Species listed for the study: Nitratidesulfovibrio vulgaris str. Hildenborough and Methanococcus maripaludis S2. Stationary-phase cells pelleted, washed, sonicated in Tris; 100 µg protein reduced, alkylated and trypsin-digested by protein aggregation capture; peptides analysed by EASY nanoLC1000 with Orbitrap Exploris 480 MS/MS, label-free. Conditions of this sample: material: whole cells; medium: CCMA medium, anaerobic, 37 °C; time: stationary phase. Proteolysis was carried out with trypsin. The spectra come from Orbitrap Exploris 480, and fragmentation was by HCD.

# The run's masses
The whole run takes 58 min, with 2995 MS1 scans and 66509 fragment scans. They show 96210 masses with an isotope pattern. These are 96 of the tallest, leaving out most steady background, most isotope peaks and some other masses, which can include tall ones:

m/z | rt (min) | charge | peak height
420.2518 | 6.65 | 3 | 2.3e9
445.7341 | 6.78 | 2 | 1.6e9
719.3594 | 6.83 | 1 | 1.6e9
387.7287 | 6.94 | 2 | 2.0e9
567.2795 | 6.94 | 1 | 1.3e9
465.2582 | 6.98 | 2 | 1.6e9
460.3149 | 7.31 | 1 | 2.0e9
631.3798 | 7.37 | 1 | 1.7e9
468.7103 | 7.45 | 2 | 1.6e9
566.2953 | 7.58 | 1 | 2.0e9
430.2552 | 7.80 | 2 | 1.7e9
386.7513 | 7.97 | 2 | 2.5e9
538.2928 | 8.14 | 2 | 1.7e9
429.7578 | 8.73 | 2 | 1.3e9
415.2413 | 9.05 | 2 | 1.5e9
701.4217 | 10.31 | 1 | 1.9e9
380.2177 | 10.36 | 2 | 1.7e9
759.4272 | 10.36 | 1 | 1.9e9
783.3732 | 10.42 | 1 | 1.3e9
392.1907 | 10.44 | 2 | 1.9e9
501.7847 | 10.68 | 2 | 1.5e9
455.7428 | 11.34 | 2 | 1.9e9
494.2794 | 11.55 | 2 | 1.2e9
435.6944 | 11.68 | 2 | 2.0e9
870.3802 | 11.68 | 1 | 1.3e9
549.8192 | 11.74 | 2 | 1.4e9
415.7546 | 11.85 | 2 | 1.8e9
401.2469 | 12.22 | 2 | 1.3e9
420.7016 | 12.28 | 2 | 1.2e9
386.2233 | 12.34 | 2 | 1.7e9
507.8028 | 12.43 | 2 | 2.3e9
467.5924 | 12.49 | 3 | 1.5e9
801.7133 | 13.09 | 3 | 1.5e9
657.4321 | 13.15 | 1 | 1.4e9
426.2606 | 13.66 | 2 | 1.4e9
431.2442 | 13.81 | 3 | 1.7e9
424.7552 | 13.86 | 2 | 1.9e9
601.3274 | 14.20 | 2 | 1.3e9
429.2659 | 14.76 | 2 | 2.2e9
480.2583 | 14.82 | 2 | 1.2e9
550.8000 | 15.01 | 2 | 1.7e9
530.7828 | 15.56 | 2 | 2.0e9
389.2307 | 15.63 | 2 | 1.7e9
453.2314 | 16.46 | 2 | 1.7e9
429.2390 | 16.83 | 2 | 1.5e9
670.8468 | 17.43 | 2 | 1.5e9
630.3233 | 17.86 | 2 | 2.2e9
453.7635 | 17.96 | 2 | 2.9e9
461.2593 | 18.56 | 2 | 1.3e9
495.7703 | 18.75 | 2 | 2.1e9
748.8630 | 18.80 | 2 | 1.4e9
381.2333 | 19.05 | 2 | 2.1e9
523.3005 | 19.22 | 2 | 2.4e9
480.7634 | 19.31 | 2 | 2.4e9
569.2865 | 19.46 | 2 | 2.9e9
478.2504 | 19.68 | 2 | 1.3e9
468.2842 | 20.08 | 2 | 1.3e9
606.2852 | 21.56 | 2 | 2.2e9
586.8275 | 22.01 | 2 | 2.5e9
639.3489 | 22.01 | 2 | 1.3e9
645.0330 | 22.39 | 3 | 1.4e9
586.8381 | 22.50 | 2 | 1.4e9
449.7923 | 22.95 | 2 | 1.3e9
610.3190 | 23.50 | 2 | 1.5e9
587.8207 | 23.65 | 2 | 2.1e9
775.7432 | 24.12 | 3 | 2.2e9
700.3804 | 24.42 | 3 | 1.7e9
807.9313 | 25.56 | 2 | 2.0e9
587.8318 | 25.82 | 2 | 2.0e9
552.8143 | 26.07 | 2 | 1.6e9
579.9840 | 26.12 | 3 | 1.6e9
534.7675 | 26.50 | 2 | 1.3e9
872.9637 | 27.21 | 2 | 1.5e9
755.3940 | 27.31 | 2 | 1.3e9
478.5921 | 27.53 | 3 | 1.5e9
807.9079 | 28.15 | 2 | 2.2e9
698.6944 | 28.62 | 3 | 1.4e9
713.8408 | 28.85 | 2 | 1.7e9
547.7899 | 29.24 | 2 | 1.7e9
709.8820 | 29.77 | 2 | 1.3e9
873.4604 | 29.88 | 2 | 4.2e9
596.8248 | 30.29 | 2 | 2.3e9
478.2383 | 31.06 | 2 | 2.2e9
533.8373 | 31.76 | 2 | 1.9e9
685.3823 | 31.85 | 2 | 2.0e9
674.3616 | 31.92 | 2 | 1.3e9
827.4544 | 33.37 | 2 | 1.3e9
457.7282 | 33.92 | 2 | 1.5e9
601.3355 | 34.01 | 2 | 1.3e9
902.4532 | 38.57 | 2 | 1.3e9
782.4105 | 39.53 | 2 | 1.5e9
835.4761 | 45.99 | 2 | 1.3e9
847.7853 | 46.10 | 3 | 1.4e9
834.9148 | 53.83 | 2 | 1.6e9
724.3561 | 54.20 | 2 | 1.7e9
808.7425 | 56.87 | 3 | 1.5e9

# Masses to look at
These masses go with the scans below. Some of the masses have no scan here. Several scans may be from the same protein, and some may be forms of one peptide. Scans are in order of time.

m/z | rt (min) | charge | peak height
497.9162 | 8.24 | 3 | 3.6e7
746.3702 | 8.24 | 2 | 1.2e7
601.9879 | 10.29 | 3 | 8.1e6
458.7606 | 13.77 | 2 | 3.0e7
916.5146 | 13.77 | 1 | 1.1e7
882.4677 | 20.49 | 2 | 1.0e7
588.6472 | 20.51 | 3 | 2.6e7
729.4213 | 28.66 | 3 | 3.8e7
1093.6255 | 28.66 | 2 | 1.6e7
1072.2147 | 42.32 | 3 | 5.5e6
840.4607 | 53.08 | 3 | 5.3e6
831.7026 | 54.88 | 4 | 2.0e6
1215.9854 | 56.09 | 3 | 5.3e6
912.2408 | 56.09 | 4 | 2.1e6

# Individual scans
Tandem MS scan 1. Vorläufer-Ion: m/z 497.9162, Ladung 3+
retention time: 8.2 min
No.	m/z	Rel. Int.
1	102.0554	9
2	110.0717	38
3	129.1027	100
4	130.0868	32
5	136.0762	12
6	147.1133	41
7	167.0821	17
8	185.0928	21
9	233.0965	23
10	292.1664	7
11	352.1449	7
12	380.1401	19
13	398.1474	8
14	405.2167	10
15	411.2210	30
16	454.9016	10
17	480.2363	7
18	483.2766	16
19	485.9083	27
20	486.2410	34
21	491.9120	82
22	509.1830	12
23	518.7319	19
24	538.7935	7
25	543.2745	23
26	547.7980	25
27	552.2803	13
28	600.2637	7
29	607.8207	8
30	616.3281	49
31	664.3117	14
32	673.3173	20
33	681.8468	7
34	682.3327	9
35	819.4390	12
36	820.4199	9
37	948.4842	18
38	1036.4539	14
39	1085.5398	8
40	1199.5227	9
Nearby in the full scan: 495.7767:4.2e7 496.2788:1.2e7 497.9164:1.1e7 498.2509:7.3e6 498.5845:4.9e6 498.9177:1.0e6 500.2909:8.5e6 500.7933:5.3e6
Peptide matches:
1) EMHEIREEYKK (confidence 0.99)
Source protein: Ornithine cyclodeaminase (MMP1218, Q6LXX7, Methanococcus maripaludis)
Matched peaks: 102.0554 a1 | 110.0717 Imm-H | 129.1027 y1-H2O | 130.0868 y1-NH3 | 136.0762 Imm-Y | 147.1133 y1 | 233.0965 a2 | 292.1664 YK internal | 380.1401 b3-H2O | 398.1474 b3 | 411.2210 y9(3+) | 454.9016 y10(3+) | 483.2766 y7(2+) | 491.9120 parent-H2O(3+) | 509.1830 b4-H2O | 518.7319 b8-H2O(2+) | 538.7935 y8-H2O(2+) | 547.7980 y8(2+) | 600.2637 b9-H2O(2+) | 607.8207 y9-NH3(2+) | 616.3281 y9(2+) | 664.3117 b10-H2O(2+) | 673.3173 b10(2+) | 681.8468 y10(2+) | 1036.4539 b8-H2O | 1199.5227 b9-H2O

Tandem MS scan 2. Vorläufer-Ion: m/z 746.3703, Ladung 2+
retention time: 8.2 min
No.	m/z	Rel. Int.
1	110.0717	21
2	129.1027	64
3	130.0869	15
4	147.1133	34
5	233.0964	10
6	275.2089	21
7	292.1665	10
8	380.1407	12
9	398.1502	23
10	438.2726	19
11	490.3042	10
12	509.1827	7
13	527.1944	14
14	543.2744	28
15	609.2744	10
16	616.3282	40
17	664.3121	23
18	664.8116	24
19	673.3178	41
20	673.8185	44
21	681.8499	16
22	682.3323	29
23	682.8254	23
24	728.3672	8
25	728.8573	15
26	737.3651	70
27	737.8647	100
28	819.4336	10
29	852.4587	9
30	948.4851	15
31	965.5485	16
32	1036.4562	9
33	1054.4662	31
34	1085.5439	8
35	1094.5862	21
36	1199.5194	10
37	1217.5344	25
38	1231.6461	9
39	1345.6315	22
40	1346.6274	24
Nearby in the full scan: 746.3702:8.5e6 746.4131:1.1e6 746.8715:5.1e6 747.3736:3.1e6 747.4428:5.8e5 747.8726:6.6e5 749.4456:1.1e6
Same neutral mass as scan 1, at another charge and at about the same time. Recurring here: scan 1's b3, b10(2+), y1, y9(2+) and y10(2+).
Peptide matches:
1) EMHEIREEYKK (confidence 0.99)
Source protein: Ornithine cyclodeaminase (MMP1218, Q6LXX7, Methanococcus maripaludis)
Matched peaks: 110.0717 Imm-H | 129.1027 y1-H2O | 130.0869 y1-NH3 | 147.1133 y1 | 233.0964 a2 | 275.2089 y2 | 292.1665 YK internal | 380.1407 b3-H2O | 398.1502 b3 | 438.2726 y3 | 509.1827 b4-H2O | 527.1944 b4 | 609.2744 b9(2+) | 616.3282 y9(2+) | 664.3121 b10-H2O(2+) | 664.8116 b10-NH3(2+) | 673.3178 b10(2+) | 673.8185 b10(2+)+i | 681.8499 y10(2+) | 737.3651 parent-H2O(2+) | 737.8647 parent-NH3(2+) | 852.4587 y6 | 965.5485 y7 | 1036.4562 b8-H2O | 1054.4662 b8 | 1094.5862 y8 | 1199.5194 b9-H2O | 1217.5344 b9 | 1231.6461 y9 | 1345.6315 b10 | 1346.6274 b10+i

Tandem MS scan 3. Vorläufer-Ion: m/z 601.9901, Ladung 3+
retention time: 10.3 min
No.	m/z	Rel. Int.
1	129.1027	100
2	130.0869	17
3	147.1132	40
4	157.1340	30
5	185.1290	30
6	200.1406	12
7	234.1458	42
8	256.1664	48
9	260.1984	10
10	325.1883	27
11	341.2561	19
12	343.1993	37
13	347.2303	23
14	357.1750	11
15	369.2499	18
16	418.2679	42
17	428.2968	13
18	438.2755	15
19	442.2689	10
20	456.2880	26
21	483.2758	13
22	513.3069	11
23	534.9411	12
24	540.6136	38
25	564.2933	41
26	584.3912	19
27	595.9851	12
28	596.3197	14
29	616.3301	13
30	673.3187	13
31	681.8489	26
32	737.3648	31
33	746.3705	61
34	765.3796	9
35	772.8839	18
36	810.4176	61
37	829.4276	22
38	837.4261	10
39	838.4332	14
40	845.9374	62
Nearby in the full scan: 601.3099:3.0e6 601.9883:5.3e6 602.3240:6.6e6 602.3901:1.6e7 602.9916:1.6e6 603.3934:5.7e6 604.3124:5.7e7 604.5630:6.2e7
Against scan 1, the neutral mass is about 312.22 Da heavier. The peaks in common include that scan's y1, y7(2+), y9(2+) and y10(2+). Moved by the same mass, divided by the ion's charge: scan 1's b10(2+) to 829.4276 (b13(2+) here).
Peptide matches:
1) IAKEMHEIREEYKK (confidence 0.99)
Source protein: Ornithine cyclodeaminase (MMP1218, Q6LXX7, Methanococcus maripaludis)
Matched peaks: 129.1027 y1-H2O | 130.0869 y1-NH3 | 147.1132 y1 | 157.1340 a2 | 185.1290 b2 | 200.1406 AK internal | 438.2755 y3 | 442.2689 b4 | 483.2758 y7(2+) | 540.6136 y12(3+) | 564.2933 y13(3+) | 595.9851 parent-H2O(3+) | 596.3197 parent-H2O(3+)+i | 616.3301 y9(2+) | 681.8489 y10(2+) | 737.3648 y11-H2O(2+) | 746.3705 y11(2+) | 765.3796 b12(2+) | 810.4176 y12(2+) | 829.4276 b13(2+) | 837.4261 y13-NH3(2+) | 845.9374 y13(2+)

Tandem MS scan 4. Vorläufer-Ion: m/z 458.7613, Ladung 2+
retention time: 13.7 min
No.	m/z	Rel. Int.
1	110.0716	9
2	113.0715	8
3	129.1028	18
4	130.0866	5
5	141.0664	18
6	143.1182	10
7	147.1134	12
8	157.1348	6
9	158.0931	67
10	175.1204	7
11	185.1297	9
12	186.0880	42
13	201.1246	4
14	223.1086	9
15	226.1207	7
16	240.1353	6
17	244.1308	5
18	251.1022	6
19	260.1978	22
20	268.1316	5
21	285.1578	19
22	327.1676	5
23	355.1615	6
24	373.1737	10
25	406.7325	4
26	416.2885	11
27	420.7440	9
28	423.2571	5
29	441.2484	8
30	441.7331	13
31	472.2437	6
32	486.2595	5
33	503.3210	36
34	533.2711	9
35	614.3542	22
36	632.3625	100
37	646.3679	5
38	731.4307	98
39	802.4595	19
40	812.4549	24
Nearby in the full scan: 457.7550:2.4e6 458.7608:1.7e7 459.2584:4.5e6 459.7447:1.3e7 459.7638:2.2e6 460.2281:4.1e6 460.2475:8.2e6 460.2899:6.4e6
Peptide matches:
1) NAVESGVLK (confidence 0.99)
Source protein: Ornithine cyclodeaminase (MMP1218, Q6LXX7, Methanococcus maripaludis)
Matched peaks: 129.1028 y1-H2O | 130.0866 y1-NH3 | 147.1134 y1 | 158.0931 a2 | 186.0880 b2 | 226.1207 SGV-H2O internal | 244.1308 SGV internal | 260.1978 y2 | 268.1316 b3-NH3 | 285.1578 b3 | 373.1737 VESG internal | 416.2885 y4 | 503.3210 y5 | 614.3542 y6-H2O | 632.3625 y6 | 731.4307 y7

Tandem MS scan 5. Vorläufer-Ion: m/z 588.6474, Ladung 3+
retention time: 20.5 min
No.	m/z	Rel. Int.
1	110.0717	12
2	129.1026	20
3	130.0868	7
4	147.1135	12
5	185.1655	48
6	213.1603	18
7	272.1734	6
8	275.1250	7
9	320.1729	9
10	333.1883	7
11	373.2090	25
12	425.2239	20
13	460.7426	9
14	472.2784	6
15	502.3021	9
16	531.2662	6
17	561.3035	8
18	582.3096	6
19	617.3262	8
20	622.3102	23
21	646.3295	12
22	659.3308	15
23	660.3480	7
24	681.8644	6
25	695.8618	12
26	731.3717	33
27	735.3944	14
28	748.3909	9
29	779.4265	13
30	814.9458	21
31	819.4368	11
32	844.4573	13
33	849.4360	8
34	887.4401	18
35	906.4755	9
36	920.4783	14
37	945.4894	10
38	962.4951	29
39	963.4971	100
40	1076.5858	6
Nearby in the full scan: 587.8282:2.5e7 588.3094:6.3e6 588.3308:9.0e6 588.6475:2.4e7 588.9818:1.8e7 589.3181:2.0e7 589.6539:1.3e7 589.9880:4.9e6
Peptide matches:
1) HHIYAINAINDAGNIK (confidence 0.99)
Source protein: Ornithine cyclodeaminase (MMP1218, Q6LXX7, Methanococcus maripaludis)
Matched peaks: 110.0717 Imm-H | 129.1026 y1-H2O | 130.0868 y1-NH3 | 147.1135 y1 | 275.1250 b2 | 425.2239 b7(2+) | 460.7426 b8(2+) | 502.3021 y5 | 617.3262 y6 | 622.3102 b5 | 731.3717 y7 | 735.3944 b6 | 844.4573 y8 | 849.4360 b7 | 920.4783 b8
Looks chimeric with: RYPGGQLDKFEVPEK, charge 3, m/z 588.31; its peaks: 320.1729 b2 | 373.2090 y3 | 472.2784 y4 | 531.2662 b5 | 659.3308 b6 | 748.3909 y6 | 887.4401 b8

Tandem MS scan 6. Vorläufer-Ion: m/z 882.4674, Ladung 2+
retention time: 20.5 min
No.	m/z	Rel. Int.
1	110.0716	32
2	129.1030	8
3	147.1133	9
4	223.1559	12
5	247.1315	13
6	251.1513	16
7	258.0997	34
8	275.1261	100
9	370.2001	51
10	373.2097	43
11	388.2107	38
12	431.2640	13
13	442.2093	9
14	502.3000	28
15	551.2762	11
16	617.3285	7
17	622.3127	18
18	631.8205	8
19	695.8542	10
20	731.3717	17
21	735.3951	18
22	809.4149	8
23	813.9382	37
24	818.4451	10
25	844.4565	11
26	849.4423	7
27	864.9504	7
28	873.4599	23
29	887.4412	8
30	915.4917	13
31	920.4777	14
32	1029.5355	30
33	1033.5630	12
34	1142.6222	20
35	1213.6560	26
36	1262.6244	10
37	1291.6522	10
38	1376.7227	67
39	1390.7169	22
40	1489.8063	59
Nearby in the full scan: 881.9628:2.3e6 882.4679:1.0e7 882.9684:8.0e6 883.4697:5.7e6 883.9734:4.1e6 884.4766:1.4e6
The same neutral mass as scan 5, in a different charge state and at about the same time. Recurring here: that scan's b6, b7, b8, y1, y5, y6, y7 and y8.
Peptide matches:
1) HHIYAINAINDAGNIK (confidence 0.99)
Source protein: Ornithine cyclodeaminase (MMP1218, Q6LXX7, Methanococcus maripaludis)
Matched peaks: 110.0716 Imm-H | 129.1030 y1-H2O | 147.1133 y1 | 223.1559 HI-CO internal | 247.1315 a2 | 251.1513 HI internal | 275.1261 b2 | 370.2001 b3-H2O | 388.2107 b3 | 431.2640 y4 | 502.3000 y5 | 551.2762 b4 | 617.3285 y6 | 622.3127 b5 | 631.8205 b11(2+) | 695.8542 b13(2+) | 731.3717 y7 | 735.3951 b6 | 809.4149 b15(2+) | 813.9382 y15(2+) | 844.4565 y8 | 849.4423 b7 | 873.4599 parent-H2O(2+) | 915.4917 y9 | 920.4777 b8 | 1029.5355 y10 | 1033.5630 b9 | 1142.6222 y11 | 1213.6560 y12 | 1262.6244 b11 | 1376.7227 y13 | 1489.8063 y14

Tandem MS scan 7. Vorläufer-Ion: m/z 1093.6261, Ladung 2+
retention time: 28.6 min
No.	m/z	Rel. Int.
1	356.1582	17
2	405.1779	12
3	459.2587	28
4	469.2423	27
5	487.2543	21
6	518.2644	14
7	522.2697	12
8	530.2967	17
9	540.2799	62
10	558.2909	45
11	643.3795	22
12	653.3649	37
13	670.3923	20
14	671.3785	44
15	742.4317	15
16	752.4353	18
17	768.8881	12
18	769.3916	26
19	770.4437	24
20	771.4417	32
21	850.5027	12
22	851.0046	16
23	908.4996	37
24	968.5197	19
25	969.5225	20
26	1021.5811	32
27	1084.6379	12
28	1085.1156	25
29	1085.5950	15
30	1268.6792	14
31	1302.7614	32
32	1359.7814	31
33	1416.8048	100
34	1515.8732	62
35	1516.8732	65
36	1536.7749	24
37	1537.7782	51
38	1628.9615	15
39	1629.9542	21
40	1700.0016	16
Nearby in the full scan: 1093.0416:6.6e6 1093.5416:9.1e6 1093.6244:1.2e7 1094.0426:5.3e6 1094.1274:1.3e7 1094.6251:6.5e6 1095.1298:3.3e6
Peptide matches:
1) TGTGGIAIVGGPAIIHTGGGPALAK (confidence 0.90)
Source protein: Ornithine cyclodeaminase (MMP1218, Q6LXX7, Methanococcus maripaludis)
Matched peaks: 356.1582 b5-H2O | 459.2587 a6 | 469.2423 b6-H2O | 487.2543 b6 | 530.2967 a7 | 540.2799 b7-H2O | 558.2909 b7 | 643.3795 a8 | 653.3649 b8-H2O | 670.3923 y8 | 671.3785 b8 | 752.4353 b9-H2O | 770.4437 b9 | 771.4417 y9 | 850.5027 y19(2+) | 851.0046 y19(2+)+i | 908.4996 y10 | 1021.5811 y11 | 1085.1156 parent-NH3(2+) | 1302.7614 y14 | 1359.7814 y15 | 1416.8048 y16 | 1515.8732 y17 | 1516.8732 y17+i | 1628.9615 y18 | 1629.9542 y18+i | 1700.0016 y19
Looks chimeric with: AFGELMPGDGIEPEGPVREGK, charge 2, m/z 1093.04; its peaks: 405.1779 b4 | 518.2644 b5 | 968.5197 y9 | 1536.7749 y15

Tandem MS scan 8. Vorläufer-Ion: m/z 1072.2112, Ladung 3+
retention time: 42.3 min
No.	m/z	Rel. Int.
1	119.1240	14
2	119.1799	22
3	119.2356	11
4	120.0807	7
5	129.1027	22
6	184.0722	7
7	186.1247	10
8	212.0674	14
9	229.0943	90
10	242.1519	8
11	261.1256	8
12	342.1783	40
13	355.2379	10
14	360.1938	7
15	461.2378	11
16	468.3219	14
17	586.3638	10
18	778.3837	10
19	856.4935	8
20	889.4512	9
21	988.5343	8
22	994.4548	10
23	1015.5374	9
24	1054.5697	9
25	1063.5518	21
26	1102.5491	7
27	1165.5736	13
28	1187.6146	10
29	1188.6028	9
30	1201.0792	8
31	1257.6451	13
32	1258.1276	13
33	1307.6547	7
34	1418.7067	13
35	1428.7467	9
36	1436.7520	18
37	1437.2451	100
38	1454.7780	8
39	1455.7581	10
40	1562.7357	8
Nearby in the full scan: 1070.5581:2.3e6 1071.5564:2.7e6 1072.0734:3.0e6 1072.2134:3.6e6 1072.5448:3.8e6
Peptide matches:
1) NNIPYVLAGSIRDDGPIPDVITDSMVAQDK at M+1 (confidence 0.60)
Source protein: Ornithine cyclodeaminase (MMP1218, Q6LXX7, Methanococcus maripaludis), if the peptide is right
Matched peaks: 129.1027 y1-H2O | 212.0674 b2-NH3 | 229.0943 b2 | 242.1519 LAG internal | 342.1783 b3 | 360.1938 PYV internal | 461.2378 y4 | 778.3837 y7 | 994.4548 y9 | 1188.6028 y11-H2O | 1418.7067 y13

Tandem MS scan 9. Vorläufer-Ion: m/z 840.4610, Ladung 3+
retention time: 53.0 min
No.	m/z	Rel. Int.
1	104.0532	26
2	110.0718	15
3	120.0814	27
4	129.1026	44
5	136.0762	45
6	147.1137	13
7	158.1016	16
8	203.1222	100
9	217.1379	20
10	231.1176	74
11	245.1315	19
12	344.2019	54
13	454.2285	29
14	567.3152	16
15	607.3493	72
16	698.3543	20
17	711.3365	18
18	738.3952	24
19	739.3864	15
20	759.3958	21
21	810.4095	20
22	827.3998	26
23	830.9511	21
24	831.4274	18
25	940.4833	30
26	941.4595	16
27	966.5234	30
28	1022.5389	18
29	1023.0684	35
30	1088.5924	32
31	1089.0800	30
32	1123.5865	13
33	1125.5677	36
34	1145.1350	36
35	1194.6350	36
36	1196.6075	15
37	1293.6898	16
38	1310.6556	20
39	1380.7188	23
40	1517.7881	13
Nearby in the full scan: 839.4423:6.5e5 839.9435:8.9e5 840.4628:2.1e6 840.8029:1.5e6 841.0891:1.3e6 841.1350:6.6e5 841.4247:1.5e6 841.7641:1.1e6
Peptide matches:
1) MVIMLSTLLHSVATGNLMPSYIK (confidence 0.99)
Source protein: Ornithine cyclodeaminase (MMP1218, Q6LXX7, Methanococcus maripaludis)
Matched peaks: 104.0532 Imm-M | 110.0718 Imm-H | 129.1026 y1-H2O | 136.0762 Imm-Y | 147.1137 y1 | 203.1222 a2 | 217.1379 IM-CO internal | 231.1176 b2 | 245.1315 IM internal | 344.2019 b3 | 607.3493 y5 | 738.3952 y6 | 759.3958 y14(2+) | 966.5234 y18(2+) | 1022.5389 y9 | 1023.0684 y19(2+) | 1088.5924 y20(2+) | 1123.5865 y10 | 1145.1350 y21(2+) | 1194.6350 y11 | 1293.6898 y12 | 1380.7188 y13 | 1517.7881 y14
Looks chimeric with: AAYEYLVMLGVNAGQLEMISYGK, charge 3, m/z 840.75; its peaks: 567.3152 y5 | 698.3543 y6 | 711.3365 b6 | 810.4095 b7 | 827.3998 y7 | 940.4833 y8 | 1125.5677 y10 | 1196.6075 y11 | 1310.6556 y12

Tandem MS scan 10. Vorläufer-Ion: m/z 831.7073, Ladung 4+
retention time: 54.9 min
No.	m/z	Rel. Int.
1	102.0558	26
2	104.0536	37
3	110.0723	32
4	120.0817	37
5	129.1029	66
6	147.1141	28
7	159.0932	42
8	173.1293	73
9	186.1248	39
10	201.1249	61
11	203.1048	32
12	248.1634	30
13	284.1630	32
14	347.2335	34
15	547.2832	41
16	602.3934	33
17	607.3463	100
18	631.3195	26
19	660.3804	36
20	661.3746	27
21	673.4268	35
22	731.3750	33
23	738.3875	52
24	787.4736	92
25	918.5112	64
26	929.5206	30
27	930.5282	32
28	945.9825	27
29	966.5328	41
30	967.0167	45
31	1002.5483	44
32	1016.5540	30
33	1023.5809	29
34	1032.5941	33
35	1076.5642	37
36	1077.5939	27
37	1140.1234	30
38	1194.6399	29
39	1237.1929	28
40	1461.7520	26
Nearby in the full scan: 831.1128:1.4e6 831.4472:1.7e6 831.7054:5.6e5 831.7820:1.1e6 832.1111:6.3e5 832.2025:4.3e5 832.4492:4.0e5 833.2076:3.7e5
Peptide matches:
1) TTVMDKKMVIMLSTLLHSVATGNLMPSYIK at M+1 (confidence 0.60)
Source protein: Ornithine cyclodeaminase (MMP1218, Q6LXX7, Methanococcus maripaludis), if the peptide is right
Matched peaks: 104.0536 Imm-M | 110.0723 Imm-H | 129.1029 y1-H2O | 147.1141 y1 | 203.1048 b2 | 284.1630 b3-H2O | 607.3463 y5 | 631.3195 b11-NH3(2+) | 731.3750 b13-NH3(2+) | 738.3875 y6 | 966.5328 y18(2+) | 1016.5540 b9-H2O | 1194.6399 y11 | 1461.7520 b13-NH3

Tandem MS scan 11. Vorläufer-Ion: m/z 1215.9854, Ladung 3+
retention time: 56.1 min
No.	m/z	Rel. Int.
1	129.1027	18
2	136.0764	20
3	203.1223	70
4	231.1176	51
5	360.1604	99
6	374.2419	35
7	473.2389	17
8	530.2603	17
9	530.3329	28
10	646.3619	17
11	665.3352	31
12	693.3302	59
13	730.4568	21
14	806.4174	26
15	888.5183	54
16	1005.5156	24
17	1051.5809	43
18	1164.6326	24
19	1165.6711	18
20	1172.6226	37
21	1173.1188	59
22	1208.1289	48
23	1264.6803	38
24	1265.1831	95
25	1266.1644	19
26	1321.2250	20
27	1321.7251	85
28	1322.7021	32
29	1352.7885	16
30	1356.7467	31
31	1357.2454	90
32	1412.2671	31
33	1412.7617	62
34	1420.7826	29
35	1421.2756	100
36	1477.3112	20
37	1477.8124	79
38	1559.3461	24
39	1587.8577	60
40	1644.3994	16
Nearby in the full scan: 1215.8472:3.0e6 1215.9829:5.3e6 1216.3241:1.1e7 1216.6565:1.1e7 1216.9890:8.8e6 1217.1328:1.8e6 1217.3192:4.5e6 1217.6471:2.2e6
Peptide matches:
1) MVELGYIQAILAGNALATHDIESALYGTSLGVNIK (confidence 0.90)
Source protein: Ornithine cyclodeaminase (MMP1218, Q6LXX7, Methanococcus maripaludis)
Matched peaks: 129.1027 y1-H2O | 136.0764 Imm-Y | 203.1223 a2 | 231.1176 b2 | 360.1604 b3 | 374.2419 y3 | 473.2389 b4 | 530.2603 b5 | 530.3329 y5 | 665.3352 a6 | 693.3302 b6 | 730.4568 y7 | 806.4174 b7 | 888.5183 y9 | 1005.5156 b9 | 1051.5809 y10 | 1172.6226 y23(2+) | 1173.1188 y23(2+)+i | 1208.1289 y24(2+) | 1264.6803 y25(2+) | 1265.1831 y25(2+)+i | 1321.2250 y26(2+) | 1356.7467 y27(2+) | 1357.2454 y27(2+)+i | 1412.2671 y28-NH3(2+) | 1412.7617 y28-NH3(2+)+i | 1420.7826 y28(2+) | 1477.3112 y29(2+)

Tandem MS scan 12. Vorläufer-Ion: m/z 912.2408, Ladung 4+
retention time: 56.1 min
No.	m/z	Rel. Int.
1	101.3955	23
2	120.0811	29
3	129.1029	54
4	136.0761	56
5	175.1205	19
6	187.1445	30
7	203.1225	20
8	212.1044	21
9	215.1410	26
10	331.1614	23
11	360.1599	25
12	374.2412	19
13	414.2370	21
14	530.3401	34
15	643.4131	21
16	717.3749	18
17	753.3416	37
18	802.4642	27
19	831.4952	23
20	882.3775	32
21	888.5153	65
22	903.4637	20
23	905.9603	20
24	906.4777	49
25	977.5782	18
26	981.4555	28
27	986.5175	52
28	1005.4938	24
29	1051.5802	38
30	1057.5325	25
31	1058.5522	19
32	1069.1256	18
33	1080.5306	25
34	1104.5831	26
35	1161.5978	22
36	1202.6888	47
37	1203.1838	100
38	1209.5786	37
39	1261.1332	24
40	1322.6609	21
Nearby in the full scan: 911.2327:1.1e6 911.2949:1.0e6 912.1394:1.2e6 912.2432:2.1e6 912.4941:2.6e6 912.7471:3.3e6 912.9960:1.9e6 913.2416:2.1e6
Same neutral mass as scan 11, at another charge and at about the same time. Recurring here: that scan's b3, y3, y9 and y10.
Peptide matches:
1) MVELGYIQAILAGNALATHDIESALYGTSLGVNIK (confidence 0.90)
Source protein: Ornithine cyclodeaminase (MMP1218, Q6LXX7, Methanococcus maripaludis)
Matched peaks: 129.1029 y1-H2O | 136.0761 Imm-Y | 203.1225 a2 | 360.1599 b3 | 374.2412 y3 | 643.4131 y6 | 831.4952 y8 | 888.5153 y9 | 986.5175 y19-NH3(2+) | 1051.5802 y10

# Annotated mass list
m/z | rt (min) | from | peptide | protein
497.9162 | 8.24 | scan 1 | EMHEIREEYKK | MMP1218
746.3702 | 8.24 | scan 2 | EMHEIREEYKK | MMP1218
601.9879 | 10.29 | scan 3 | IAKEMHEIREEYKK | MMP1218
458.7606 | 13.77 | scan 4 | NAVESGVLK | MMP1218
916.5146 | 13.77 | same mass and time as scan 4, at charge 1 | NAVESGVLK | MMP1218
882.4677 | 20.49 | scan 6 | HHIYAINAINDAGNIK | MMP1218
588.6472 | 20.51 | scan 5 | HHIYAINAINDAGNIK | MMP1218
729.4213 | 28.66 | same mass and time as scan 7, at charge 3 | TGTGGIAIVGGPAIIHTGGGPALAK | MMP1218
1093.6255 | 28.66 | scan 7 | TGTGGIAIVGGPAIIHTGGGPALAK | MMP1218
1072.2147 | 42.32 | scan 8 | NNIPYVLAGSIRDDGPIPDVITDSMVAQDK at M+1 (uncertain) | MMP1218, if the peptide is right
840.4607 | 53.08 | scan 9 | MVIMLSTLLHSVATGNLMPSYIK | MMP1218
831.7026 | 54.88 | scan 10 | TTVMDKKMVIMLSTLLHSVATGNLMPSYIK at M+1 (uncertain) | MMP1218, if the peptide is right
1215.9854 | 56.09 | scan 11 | MVELGYIQAILAGNALATHDIESALYGTSLGVNIK | MMP1218
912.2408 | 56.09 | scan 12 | MVELGYIQAILAGNALATHDIESALYGTSLGVNIK | MMP1218

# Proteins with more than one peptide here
- Scans 1, 2, 3, 4, 5, 6, 7, 9, 11 and 12: 7 peptides of Ornithine cyclodeaminase (MMP1218, Q6LXX7, Methanococcus maripaludis). These scans cover residues 189-262, 273-297 and 346-368 of its 415 residues. Scans 8 and 10 may belong here too.